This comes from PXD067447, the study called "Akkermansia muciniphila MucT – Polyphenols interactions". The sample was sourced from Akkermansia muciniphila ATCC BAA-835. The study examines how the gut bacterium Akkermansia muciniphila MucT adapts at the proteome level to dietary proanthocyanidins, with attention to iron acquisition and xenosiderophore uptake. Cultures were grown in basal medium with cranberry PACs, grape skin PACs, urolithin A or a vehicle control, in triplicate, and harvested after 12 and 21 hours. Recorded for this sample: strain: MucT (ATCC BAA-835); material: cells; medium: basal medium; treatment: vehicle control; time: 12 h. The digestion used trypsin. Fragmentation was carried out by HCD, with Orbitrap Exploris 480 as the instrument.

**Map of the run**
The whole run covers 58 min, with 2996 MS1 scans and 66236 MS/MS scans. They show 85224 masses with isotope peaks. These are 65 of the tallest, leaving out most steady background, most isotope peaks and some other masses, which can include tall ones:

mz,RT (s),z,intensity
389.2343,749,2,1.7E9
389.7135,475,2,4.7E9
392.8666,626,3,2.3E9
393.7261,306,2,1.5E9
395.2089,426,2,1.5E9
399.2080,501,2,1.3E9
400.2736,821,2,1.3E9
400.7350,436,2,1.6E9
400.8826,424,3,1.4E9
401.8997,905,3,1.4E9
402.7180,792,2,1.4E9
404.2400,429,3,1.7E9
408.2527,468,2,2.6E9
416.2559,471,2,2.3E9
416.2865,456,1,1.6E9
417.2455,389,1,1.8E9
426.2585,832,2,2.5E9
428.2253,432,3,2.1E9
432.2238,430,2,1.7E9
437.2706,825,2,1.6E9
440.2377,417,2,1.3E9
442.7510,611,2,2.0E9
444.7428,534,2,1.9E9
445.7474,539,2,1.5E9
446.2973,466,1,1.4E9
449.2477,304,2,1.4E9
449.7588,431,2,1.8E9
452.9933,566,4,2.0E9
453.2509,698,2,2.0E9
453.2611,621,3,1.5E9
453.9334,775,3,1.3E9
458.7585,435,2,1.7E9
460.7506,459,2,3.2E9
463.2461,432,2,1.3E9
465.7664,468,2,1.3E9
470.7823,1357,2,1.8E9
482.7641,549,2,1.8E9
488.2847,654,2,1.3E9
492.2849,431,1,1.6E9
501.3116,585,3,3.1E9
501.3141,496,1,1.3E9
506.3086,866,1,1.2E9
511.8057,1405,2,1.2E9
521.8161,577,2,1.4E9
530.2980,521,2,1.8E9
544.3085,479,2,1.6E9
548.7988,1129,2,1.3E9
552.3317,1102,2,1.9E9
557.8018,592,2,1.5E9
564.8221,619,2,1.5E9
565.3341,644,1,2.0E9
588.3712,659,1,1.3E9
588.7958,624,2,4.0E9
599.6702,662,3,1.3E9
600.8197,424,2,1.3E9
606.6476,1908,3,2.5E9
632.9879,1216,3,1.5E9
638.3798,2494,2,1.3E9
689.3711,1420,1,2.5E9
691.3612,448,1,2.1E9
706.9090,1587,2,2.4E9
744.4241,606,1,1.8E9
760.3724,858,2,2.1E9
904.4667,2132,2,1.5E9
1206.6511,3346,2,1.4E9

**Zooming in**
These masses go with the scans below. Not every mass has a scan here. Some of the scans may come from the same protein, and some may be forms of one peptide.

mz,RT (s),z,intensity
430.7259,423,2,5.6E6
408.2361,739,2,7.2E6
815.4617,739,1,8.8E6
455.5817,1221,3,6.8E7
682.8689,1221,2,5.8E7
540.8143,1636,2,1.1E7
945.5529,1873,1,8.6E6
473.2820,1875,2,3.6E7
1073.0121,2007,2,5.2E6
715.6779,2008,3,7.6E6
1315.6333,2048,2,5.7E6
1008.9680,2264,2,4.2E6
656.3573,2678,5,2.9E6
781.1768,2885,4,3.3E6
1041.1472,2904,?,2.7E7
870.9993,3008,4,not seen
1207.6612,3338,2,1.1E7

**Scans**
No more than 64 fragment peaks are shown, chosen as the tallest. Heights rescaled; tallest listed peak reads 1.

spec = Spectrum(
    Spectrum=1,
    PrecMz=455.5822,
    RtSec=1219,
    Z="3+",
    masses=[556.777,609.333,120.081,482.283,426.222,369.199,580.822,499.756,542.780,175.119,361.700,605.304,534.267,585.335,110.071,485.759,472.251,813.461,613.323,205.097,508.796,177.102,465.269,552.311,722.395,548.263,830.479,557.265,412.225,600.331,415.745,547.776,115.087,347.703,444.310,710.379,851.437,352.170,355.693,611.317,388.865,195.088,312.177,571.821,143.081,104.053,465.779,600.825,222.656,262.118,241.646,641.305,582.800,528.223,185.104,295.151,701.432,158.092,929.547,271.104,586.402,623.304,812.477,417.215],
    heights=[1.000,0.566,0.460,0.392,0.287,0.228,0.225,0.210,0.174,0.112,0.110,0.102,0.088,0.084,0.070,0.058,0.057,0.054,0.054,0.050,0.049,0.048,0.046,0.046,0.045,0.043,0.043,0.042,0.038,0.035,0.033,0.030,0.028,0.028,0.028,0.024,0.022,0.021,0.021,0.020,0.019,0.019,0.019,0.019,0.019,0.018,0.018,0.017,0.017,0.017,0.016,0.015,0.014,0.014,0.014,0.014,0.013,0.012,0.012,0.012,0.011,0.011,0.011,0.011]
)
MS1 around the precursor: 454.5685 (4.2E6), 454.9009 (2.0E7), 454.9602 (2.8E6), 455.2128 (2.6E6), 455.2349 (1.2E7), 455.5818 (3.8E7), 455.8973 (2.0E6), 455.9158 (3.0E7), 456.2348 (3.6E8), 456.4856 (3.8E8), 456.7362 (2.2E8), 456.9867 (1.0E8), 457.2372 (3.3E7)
Proposed peptide: FGGSSVGTIDRIR, probability 0.99
Protein: Aspartokinase (Amuc_1965, B2UNR2)
Identified fragments:
  175.119 y1
  222.656 y3^2
  830.479 y7
  415.745 y7^2
  929.547 y8
  508.796 y9^2
  552.311 y10^2
  580.822 y11^2
  609.333 y12^2
  205.097 b2
  262.118 b3
  158.092 y1-NH3
  812.477 y7-H2O
  813.461 y7-NH3
  571.821 y11-H2O^2
  600.331 y12-H2O^2
  600.825 y12-NH3^2
  177.102 a2
  120.081 immonium F
Probable second peptide in the scan: RVSELHEFNPMLGHR [z=4] - y2 312.177, y3 369.199, b4 472.251, y4 482.283, b5 585.335, y5 613.323, y6 710.379, b6 722.395, b7 851.437

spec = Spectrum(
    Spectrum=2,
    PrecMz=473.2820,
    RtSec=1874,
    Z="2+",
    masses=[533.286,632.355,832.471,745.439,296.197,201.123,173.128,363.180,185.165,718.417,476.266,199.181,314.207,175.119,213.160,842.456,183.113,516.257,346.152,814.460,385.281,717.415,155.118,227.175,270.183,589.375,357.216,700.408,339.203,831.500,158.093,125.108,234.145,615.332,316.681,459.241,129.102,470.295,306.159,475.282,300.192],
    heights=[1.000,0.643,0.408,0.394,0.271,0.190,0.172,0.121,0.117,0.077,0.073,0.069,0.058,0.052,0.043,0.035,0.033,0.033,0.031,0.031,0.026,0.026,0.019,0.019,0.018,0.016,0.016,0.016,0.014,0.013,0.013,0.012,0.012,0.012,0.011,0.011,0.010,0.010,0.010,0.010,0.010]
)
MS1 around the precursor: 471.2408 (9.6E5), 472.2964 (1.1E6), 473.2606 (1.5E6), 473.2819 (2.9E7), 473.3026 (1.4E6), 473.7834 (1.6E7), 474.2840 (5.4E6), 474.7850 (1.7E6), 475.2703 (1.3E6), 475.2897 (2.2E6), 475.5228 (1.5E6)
Proposed peptide: LSLVGIGMR, probability 0.99
Protein: Aspartokinase (Amuc_1965, B2UNR2)
Identified fragments:
  175.119 y1
  306.159 y2
  363.180 y3
  476.266 y4
  533.286 y5
  632.355 y6
  316.681 y6^2
  745.439 y7
  832.471 y8
  201.123 b2
  314.207 b3
  470.295 b5
  158.093 y1-NH3
  346.152 y3-NH3
  459.241 y4-NH3
  516.257 y5-NH3
  615.332 y6-NH3
  814.460 y8-H2O
  183.113 b2-H2O
  296.197 b3-H2O
  173.128 a2
  185.165 internal LV-CO
  213.160 internal LV
  270.183 internal LVG
  300.192 internal SLV
  357.216 internal SLVG

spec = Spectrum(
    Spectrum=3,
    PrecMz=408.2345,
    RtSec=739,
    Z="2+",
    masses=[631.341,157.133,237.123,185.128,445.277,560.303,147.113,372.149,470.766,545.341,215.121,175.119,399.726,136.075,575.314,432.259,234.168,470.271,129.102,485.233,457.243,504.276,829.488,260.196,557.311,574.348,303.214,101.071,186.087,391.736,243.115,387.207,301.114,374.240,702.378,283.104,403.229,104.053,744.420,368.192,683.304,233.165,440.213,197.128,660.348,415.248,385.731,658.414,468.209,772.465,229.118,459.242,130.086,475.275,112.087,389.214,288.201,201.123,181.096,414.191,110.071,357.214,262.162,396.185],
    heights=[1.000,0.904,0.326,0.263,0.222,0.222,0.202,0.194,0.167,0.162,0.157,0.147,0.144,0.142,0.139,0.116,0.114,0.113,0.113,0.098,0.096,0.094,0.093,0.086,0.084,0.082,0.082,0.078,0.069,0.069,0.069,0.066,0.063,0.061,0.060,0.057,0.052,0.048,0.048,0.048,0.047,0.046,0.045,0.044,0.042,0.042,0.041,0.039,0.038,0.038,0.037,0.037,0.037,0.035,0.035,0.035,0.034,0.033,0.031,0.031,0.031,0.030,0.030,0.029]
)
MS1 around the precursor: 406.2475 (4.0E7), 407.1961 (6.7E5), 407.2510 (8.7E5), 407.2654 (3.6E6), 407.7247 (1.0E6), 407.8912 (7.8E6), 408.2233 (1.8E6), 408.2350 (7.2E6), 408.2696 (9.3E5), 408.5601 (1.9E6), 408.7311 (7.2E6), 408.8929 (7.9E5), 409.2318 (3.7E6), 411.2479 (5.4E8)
Proposed peptide: ALADANIK, probability 0.99
Protein: Aspartokinase (Amuc_1965, B2UNR2)
Identified fragments:
  147.113 y1
  260.196 y2
  374.240 y3
  445.277 y4
  560.303 y5
  631.341 y6
  744.420 y7
  185.128 b2
  129.102 y1-H2O
  130.086 y1-NH3
  357.214 y3-NH3
  157.133 a2
  186.087 internal AN
  301.114 internal DAN
  372.149 internal ADAN
Probable second peptide in the scan: TYQGNIIEKR [z=3] - y1 175.119, y2 303.214, y3 432.259, y4 545.341, y6 772.465, y7 829.488

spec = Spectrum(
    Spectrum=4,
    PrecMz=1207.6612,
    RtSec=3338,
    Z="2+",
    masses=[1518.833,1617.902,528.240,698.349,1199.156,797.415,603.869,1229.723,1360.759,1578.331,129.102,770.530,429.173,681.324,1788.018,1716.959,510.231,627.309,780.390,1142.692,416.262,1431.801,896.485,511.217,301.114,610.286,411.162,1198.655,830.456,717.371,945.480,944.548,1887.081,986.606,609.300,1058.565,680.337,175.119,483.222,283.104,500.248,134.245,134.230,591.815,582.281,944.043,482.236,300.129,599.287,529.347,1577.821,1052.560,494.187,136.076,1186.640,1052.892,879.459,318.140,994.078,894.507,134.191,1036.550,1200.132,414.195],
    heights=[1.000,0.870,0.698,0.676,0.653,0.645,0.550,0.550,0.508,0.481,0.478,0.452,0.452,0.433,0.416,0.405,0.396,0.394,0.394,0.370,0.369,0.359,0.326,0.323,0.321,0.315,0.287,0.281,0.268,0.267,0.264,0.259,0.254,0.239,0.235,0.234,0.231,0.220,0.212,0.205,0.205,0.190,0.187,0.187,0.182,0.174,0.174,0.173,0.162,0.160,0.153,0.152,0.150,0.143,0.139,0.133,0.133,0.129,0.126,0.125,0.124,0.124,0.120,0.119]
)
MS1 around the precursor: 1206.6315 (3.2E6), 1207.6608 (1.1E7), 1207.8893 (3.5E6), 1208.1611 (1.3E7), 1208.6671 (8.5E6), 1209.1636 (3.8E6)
Proposed peptide: EGNQVVAVVSAMSGVTDKLIGLAR, probability 0.99
Protein: Aspartokinase (Amuc_1965, B2UNR2)
Identified fragments:
  175.119 y1
  416.262 y4
  529.347 y5
  770.530 y7
  986.606 y9
  1142.692 y11
  1229.723 y12
  1360.759 y13
  1431.801 y14
  1518.833 y15
  1617.902 y16
  1716.959 y17
  1788.018 y18
  894.507 y18^2
  1887.081 y19
  944.043 y19^2
  301.114 b3
  429.173 b4
  528.240 b5
  627.309 b6
  698.349 b7
  797.415 b8
  896.485 b9
  283.104 b3-H2O
  411.162 b4-H2O
  510.231 b5-H2O
  511.217 b5-NH3
  609.300 b6-H2O
  610.286 b6-NH3
  680.337 b7-H2O
  681.324 b7-NH3
  780.390 b8-NH3
  879.459 b9-NH3
  1036.550 b11-H2O
  500.248 a5
  1198.655 parent-H2O^2
  1199.156 parent-NH3^2
  300.129 internal GNQ
  944.548 y19^2+i

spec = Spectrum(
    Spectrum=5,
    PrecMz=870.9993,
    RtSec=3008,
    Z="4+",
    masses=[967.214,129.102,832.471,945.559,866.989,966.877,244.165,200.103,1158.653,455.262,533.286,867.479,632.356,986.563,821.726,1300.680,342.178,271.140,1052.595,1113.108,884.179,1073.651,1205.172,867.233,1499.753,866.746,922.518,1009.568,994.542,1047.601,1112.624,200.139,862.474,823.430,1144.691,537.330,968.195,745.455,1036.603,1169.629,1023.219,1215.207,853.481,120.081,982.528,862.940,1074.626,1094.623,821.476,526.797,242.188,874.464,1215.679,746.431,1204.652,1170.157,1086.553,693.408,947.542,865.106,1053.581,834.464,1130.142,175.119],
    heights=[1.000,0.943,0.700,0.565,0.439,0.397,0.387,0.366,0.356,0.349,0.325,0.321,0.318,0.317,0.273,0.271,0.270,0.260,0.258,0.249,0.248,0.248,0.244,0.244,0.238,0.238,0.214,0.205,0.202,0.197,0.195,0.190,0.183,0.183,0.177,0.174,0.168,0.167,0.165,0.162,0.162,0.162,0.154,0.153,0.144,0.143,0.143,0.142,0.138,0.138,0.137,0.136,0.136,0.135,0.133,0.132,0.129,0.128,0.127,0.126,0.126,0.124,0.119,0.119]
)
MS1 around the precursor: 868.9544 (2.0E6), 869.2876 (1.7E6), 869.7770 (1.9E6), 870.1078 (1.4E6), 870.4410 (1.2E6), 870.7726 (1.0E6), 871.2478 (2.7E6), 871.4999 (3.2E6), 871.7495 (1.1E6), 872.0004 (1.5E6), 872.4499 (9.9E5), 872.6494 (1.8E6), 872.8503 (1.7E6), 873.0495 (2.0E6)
Compared with scan 2, this peptide measures about 2535.42 Da heavier. Recurring here: that scan's y1, y5, y6 and y8.
Proposed peptide: AQAALKPVMAALGSTVKVETEAGLAKLSLVGIGMR, probability 0.99
Protein: Aspartokinase (Amuc_1965, B2UNR2)
Identified fragments:
  175.119 y1
  533.286 y5
  632.356 y6
  832.471 y8
  945.559 y9
  1073.651 y10
  537.330 y10^2
  1144.691 y11
  922.518 y18^2
  986.563 y19^2
  1130.142 y22^2
  1158.653 y23^2
  1215.207 y24^2
  966.877 y29^3
  1009.568 y30^3
  1094.623 y33^3
  200.103 b2
  271.140 b3
  342.178 b4
  455.262 b5
  1052.595 b11
  526.797 b11^2
  1204.652 b25^2
  746.431 b16-H2O^2
  866.746 parent-NH3^4
  200.139 internal AK
  242.188 internal LK
  967.214 y29^3+i

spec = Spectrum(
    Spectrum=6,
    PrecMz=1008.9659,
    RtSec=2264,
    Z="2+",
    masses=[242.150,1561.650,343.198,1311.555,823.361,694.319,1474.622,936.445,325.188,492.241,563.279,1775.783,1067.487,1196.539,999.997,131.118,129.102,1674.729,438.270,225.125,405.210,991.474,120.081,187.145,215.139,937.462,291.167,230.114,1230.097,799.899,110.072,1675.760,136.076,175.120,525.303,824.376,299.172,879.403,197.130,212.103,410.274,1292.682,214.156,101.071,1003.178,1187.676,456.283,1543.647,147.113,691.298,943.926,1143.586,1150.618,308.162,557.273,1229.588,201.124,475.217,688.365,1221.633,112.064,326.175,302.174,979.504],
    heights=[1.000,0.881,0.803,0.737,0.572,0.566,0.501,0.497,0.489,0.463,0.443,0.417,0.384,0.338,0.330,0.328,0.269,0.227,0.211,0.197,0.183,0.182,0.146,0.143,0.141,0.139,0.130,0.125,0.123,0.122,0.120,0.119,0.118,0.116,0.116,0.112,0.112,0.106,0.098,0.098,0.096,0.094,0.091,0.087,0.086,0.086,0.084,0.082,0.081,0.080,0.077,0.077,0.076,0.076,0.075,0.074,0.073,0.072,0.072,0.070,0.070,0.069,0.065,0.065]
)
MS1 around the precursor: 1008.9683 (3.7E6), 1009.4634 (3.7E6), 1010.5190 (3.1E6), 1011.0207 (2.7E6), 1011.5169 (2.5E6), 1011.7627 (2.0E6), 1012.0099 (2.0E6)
Proposed peptide: IQTLSYDEMLEMASNGSK, probability 0.99
Protein: Aspartokinase (Amuc_1965, B2UNR2)
Identified fragments:
  147.113 y1
  291.167 y3
  405.210 y4
  492.241 y5
  563.279 y6
  694.319 y7
  823.361 y8
  936.445 y9
  1067.487 y10
  1196.539 y11
  1311.555 y12
  1474.622 y13
  1561.650 y14
  1674.729 y15
  1775.783 y16
  242.150 b2
  343.198 b3
  456.283 b4
  129.102 y1-H2O
  475.217 y5-NH3
  1543.647 y14-H2O
  225.125 b2-NH3
  325.188 b3-H2O
  326.175 b3-NH3
  438.270 b4-H2O
  525.303 b5-H2O
  688.365 b6-H2O
  214.156 a2
  187.145 internal TL-CO
  197.130 internal TL-H2O
  201.124 internal LS
  212.103 internal QT-H2O
  215.139 internal TL
  230.114 internal QT
  101.071 immonium Q
  136.076 immonium Y

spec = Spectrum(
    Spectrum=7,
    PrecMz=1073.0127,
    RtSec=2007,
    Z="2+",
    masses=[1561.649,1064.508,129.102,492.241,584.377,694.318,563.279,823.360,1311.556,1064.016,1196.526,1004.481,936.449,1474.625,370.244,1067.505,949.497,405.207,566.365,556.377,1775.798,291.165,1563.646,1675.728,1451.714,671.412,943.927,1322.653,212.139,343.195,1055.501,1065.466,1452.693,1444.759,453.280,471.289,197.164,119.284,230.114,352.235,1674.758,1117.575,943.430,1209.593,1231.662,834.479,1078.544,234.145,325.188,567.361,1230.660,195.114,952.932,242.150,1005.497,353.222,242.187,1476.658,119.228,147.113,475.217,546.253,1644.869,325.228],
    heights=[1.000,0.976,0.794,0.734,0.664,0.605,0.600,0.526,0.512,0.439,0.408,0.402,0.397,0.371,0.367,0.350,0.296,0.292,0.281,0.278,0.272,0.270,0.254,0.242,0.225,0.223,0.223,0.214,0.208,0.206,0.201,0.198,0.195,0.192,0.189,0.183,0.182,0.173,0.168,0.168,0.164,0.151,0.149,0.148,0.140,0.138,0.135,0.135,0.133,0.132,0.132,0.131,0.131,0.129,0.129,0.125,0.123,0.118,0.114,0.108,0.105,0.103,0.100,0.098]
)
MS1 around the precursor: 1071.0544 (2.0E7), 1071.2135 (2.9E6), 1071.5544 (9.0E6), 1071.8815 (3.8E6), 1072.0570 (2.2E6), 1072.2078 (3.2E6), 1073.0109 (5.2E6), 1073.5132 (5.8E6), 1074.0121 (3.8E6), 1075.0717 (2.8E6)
Compared with scan 6, this peptide measures about 128.09 Da heavier. The peaks in common include that scan's y9, y10, y11, y12, y13, y14, y15 and y16. Moved by the same mass: scan 6's b2 to 370.244 (b3 here), b3 to 471.289 (b4 here), b4 to 584.377 (b5 here).
Proposed peptide: KIQTLSYDEMLEMASNGSK, probability 0.99
Protein: Aspartokinase (Amuc_1965, B2UNR2)
Identified fragments:
  147.113 y1
  234.145 y2
  291.165 y3
  405.207 y4
  492.241 y5
  563.279 y6
  694.318 y7
  823.360 y8
  936.449 y9
  1067.505 y10
  1196.526 y11
  1311.556 y12
  1474.625 y13
  1561.649 y14
  1674.758 y15
  1775.798 y16
  242.187 b2
  370.244 b3
  471.289 b4
  584.377 b5
  671.412 b6
  834.479 b7
  949.497 b8
  1078.544 b9
  1209.593 b10
  1322.653 b11
  1451.714 b12
  129.102 y1-H2O
  475.217 y5-NH3
  546.253 y6-NH3
  943.430 y17-H2O^2
  943.927 y17-NH3^2
  352.235 b3-H2O
  353.222 b3-NH3
  453.280 b4-H2O
  566.365 b5-H2O
  567.361 b5-NH3
  1064.016 parent-H2O^2
  1064.508 parent-NH3^2
  230.114 internal QT
  242.150 internal IQ
  325.188 internal IQT-H2O
  343.195 internal IQT

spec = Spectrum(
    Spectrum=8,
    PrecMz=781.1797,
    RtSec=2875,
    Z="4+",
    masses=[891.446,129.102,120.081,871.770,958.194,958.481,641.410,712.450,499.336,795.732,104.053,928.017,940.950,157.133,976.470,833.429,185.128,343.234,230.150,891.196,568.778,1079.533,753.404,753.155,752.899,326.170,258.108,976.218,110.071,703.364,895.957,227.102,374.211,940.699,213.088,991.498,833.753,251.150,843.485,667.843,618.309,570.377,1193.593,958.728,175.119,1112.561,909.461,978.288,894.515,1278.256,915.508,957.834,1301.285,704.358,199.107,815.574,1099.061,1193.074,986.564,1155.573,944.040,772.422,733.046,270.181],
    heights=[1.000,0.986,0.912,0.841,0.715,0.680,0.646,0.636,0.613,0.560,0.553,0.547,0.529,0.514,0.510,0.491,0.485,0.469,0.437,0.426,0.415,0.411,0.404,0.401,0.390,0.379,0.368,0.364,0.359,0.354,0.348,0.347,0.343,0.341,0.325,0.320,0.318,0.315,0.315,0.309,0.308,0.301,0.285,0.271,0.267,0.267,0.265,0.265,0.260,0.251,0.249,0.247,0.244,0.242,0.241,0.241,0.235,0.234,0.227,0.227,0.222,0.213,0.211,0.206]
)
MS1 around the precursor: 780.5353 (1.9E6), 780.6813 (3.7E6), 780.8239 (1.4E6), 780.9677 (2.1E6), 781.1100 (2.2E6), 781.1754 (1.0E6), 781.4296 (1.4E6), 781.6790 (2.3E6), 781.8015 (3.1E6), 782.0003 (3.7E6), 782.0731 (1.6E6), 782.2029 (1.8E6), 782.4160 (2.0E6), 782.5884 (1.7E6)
Relative to scan 4, this peptide measures about 707.38 Da heavier. Shared peaks include that scan's y1, y18^2 and y19^2.
Proposed peptide: IHETAREGNQVVAVVSAMSGVTDKLIGLAR, probability 0.60
Protein: Aspartokinase (Amuc_1965, B2UNR2), if the peptide is right
Identified fragments:
  175.119 y1
  894.515 y18^2
  944.040 y19^2
  251.150 b2
  568.778 b10^2
  618.309 b11^2
  667.843 b12^2
  703.364 b13^2
  752.899 b14^2
  104.053 immonium M
  110.071 immonium H
  753.404 b14^2+i

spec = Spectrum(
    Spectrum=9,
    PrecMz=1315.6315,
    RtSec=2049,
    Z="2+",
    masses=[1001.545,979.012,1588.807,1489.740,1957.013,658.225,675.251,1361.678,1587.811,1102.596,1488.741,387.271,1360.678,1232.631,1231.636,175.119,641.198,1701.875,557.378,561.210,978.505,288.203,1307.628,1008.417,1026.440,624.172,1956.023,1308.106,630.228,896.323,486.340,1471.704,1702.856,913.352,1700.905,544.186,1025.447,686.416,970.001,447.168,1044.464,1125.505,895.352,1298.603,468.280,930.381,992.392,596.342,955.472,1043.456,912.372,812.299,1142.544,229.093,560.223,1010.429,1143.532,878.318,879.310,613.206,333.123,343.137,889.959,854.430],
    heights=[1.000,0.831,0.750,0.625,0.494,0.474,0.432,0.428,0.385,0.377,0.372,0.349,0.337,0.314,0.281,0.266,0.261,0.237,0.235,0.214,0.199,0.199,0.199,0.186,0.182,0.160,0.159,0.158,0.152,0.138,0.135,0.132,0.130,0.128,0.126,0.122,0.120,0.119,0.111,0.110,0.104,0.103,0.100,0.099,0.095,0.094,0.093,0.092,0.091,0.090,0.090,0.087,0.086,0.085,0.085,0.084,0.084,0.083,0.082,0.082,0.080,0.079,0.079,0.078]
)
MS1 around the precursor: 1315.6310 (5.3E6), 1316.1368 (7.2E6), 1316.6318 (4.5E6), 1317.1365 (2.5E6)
Proposed peptide: NSMNNNPGTIVQEETPSMEAVVIR, probability 0.99
Protein: Aspartokinase (Amuc_1965, B2UNR2)
Identified fragments:
  175.119 y1
  288.203 y2
  387.271 y3
  486.340 y4
  557.378 y5
  686.416 y6
  1001.545 y9
  1102.596 y10
  1231.636 y11
  1360.678 y12
  1488.741 y13
  1587.811 y14
  1700.905 y15
  1956.023 y18
  978.505 y18^2
  333.123 b3
  447.168 b4
  561.210 b5
  675.251 b6
  930.381 b9
  1043.456 b10
  1471.704 y13-NH3
  970.001 y18-NH3^2
  544.186 b5-NH3
  658.225 b6-NH3
  812.299 b8-NH3
  912.372 b9-H2O
  913.352 b9-NH3
  1025.447 b10-H2O
  1026.440 b10-NH3
  1125.505 b11-NH3
  229.093 internal NN
  343.137 internal NNN
  468.280 internal PGTIV
  596.342 internal PGTIVQ
  1044.464 b10+i
  1232.631 y11+i
  1361.678 y12+i
  1489.740 y13+i

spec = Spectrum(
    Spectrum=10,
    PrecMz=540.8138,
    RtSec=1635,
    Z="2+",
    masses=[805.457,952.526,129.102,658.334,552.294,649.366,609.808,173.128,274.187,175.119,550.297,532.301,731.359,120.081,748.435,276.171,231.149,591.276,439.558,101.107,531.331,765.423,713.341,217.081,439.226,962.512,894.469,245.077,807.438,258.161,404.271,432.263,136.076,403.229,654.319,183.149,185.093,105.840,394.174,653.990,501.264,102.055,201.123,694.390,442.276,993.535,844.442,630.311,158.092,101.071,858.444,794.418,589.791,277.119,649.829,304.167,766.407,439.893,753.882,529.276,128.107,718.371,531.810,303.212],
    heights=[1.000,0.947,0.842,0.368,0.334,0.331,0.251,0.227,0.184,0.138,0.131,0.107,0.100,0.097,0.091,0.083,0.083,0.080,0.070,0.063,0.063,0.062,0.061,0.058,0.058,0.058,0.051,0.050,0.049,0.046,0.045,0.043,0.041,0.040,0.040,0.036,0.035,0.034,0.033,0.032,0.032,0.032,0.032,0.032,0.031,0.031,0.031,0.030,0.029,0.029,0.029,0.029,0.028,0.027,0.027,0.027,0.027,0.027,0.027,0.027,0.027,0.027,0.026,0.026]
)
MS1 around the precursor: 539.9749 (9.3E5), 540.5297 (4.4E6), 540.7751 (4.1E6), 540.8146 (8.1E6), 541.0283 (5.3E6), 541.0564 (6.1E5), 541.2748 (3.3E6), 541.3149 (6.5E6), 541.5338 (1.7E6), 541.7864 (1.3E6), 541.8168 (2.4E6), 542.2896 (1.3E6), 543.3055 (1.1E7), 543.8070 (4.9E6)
Proposed peptide: KFGVVFEVR, probability 0.99
Protein: Aspartokinase (Amuc_1965, B2UNR2)
Identified fragments:
  175.119 y1
  274.187 y2
  403.229 y3
  550.297 y4
  649.366 y5
  748.435 y6
  805.457 y7
  952.526 y8
  276.171 b2
  432.263 b4
  531.331 b5
  807.438 b7
  158.092 y1-NH3
  258.161 b2-H2O
  101.107 a1
  531.810 parent-H2O^2
  532.301 parent-NH3^2
  277.119 internal FE
  304.167 internal FGV
  102.055 immonium E
  120.081 immonium F
Probable second peptide in the scan: SGEKVETLPDGSVRIPGMMR [z=4] - b5 501.264, y5 591.276, b6 630.311, b7 731.359, b8 844.442

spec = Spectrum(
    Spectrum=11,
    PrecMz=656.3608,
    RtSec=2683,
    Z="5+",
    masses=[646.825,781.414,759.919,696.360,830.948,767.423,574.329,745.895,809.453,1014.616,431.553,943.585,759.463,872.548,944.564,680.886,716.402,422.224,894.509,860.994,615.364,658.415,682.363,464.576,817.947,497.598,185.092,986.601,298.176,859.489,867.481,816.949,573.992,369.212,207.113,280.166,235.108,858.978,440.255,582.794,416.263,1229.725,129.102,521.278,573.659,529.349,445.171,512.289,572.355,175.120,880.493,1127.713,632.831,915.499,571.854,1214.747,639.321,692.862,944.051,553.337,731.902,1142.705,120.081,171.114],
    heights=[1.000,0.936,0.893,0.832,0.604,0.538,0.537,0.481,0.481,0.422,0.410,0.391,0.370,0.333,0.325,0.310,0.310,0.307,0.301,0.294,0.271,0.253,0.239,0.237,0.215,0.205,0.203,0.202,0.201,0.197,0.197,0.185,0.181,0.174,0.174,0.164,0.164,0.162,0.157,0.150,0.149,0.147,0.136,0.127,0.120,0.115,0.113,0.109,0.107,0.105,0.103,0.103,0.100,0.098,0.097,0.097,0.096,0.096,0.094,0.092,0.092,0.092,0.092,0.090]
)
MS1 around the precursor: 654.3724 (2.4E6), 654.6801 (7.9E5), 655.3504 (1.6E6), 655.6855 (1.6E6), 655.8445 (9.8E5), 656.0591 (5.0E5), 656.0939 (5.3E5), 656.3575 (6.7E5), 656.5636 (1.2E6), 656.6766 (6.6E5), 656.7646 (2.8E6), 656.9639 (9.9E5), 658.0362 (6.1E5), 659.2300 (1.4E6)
Relative to scan 4, this peptide measures about 863.46 Da heavier. Recurring here: that scan's y1, y4, y5, y9, y12, y18^2 and y19^2.
Proposed peptide: RIHETAREGNQVVAVVSAMSGVTDKLIGLAR, probability 0.99
Protein: Aspartokinase (Amuc_1965, B2UNR2)
Identified fragments:
  175.120 y1
  416.263 y4
  529.349 y5
  986.601 y9
  571.854 y11^2
  1229.725 y12
  615.364 y12^2
  680.886 y13^2
  716.402 y14^2
  759.919 y15^2
  809.453 y16^2
  858.978 y17^2
  894.509 y18^2
  944.051 y19^2
  582.794 b10^2
  646.825 b11^2
  431.553 b11^3
  696.360 b12^2
  464.576 b12^3
  745.895 b13^2
  497.598 b13^3
  781.414 b14^2
  521.278 b14^3
  830.948 b15^2
  880.493 b16^2
  171.114 internal VA
  572.355 y11^2+i

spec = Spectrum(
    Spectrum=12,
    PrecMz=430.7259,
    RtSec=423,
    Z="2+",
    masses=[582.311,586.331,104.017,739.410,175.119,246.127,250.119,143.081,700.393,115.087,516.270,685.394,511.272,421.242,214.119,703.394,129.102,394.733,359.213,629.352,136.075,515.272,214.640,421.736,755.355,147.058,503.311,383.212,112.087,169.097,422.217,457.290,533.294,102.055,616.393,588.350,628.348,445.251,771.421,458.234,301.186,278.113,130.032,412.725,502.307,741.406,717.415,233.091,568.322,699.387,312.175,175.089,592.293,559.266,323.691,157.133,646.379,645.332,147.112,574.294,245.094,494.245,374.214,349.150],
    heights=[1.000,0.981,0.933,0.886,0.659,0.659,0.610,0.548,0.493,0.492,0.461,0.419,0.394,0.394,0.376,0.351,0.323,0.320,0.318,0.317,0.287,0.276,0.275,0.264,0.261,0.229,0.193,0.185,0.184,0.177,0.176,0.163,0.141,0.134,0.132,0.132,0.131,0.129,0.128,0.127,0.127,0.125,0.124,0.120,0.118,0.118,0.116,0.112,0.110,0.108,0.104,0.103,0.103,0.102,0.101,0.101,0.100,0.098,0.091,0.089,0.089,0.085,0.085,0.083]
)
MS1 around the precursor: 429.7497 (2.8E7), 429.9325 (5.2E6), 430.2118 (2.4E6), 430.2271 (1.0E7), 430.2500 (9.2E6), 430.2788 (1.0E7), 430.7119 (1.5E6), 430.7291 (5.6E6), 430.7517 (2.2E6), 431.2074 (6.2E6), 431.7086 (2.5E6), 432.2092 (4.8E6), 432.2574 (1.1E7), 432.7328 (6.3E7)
Proposed peptide: unknown

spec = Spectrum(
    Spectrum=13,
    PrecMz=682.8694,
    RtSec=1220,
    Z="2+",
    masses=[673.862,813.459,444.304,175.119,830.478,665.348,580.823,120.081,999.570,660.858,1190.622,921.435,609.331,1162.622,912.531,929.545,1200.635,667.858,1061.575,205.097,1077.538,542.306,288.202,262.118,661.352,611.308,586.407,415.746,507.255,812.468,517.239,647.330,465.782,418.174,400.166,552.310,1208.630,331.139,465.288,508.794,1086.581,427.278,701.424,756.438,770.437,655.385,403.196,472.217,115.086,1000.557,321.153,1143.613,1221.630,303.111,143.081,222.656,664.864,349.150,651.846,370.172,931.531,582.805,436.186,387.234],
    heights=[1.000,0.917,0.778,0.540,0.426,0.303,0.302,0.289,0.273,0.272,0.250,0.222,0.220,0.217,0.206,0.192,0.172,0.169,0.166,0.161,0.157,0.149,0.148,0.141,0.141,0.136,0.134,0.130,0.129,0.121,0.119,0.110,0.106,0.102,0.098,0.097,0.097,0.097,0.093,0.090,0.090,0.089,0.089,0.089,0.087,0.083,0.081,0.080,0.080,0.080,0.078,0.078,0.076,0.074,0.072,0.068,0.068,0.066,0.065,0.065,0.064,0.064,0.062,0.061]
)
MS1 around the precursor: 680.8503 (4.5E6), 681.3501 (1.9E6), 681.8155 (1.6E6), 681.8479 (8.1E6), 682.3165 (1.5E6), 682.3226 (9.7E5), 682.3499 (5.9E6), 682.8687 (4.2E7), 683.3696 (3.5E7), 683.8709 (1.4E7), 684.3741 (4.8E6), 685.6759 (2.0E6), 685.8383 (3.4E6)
Same neutral mass as scan 1, in a different charge state and at about the same time. Recurring here: that scan's y1, y7, y7^2, y8, y9^2, y10^2, y11^2 and y12^2.
Proposed peptide: FGGSSVGTIDRIR, probability 0.99
Protein: Aspartokinase (Amuc_1965, B2UNR2)
Identified fragments:
  175.119 y1
  288.202 y2
  444.304 y3
  387.234 y6^2
  830.478 y7
  415.746 y7^2
  929.545 y8
  465.288 y8^2
  508.794 y9^2
  552.310 y10^2
  580.823 y11^2
  609.331 y12^2
  205.097 b2
  262.118 b3
  349.150 b4
  436.186 b5
  921.435 b10
  1077.538 b11
  1190.622 b12
  427.278 y3-NH3
  542.306 y4-NH3
  655.385 y5-NH3
  756.438 y6-NH3
  812.468 y7-H2O
  813.459 y7-NH3
  912.531 y8-NH3
  999.570 y9-NH3
  1086.581 y10-NH3
  1143.613 y11-NH3
  1200.635 y12-NH3
  331.139 b4-H2O
  418.174 b5-H2O
  517.239 b6-H2O
  321.153 a4
  1162.622 a12
  673.862 parent-H2O^2
  120.081 immonium F

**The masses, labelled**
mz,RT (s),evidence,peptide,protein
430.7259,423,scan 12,unknown,-
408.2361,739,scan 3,ALADANIK,Aspartokinase (B2UNR2)
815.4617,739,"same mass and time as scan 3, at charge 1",ALADANIK,Aspartokinase (B2UNR2)
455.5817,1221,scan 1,FGGSSVGTIDRIR,Aspartokinase (B2UNR2)
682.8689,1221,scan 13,FGGSSVGTIDRIR,Aspartokinase (B2UNR2)
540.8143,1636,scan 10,KFGVVFEVR,Aspartokinase (B2UNR2)
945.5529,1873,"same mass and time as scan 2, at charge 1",LSLVGIGMR,Aspartokinase (B2UNR2)
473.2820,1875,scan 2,LSLVGIGMR,Aspartokinase (B2UNR2)
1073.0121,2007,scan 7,KIQTLSYDEMLEMASNGSK,Aspartokinase (B2UNR2)
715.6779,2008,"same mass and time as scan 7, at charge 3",KIQTLSYDEMLEMASNGSK,Aspartokinase (B2UNR2)
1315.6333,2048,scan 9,NSMNNNPGTIVQEETPSMEAVVIR,Aspartokinase (B2UNR2)
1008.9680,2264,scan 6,IQTLSYDEMLEMASNGSK,Aspartokinase (B2UNR2)
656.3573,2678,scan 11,RIHETAREGNQVVAVVSAMSGVTDKLIGLAR,Aspartokinase (B2UNR2)
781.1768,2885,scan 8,IHETAREGNQVVAVVSAMSGVTDKLIGLAR (uncertain),"Aspartokinase (B2UNR2), if the peptide is right"
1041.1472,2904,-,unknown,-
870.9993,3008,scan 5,AQAALKPVMAALGSTVKVETEAGLAKLSLVGIGMR,Aspartokinase (B2UNR2)
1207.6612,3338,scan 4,EGNQVVAVVSAMSGVTDKLIGLAR,Aspartokinase (B2UNR2)

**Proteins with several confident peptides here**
- Scans 1, 2, 3, 4, 5, 6, 7, 9, 10, 11 and 13: 10 peptides of Aspartokinase (Amuc_1965, B2UNR2). These scans cover residues 8-20, 25-55, 191-209, 221-253, 317-351 and 363-370 of its 405 residues. Scan 8 may belong here too.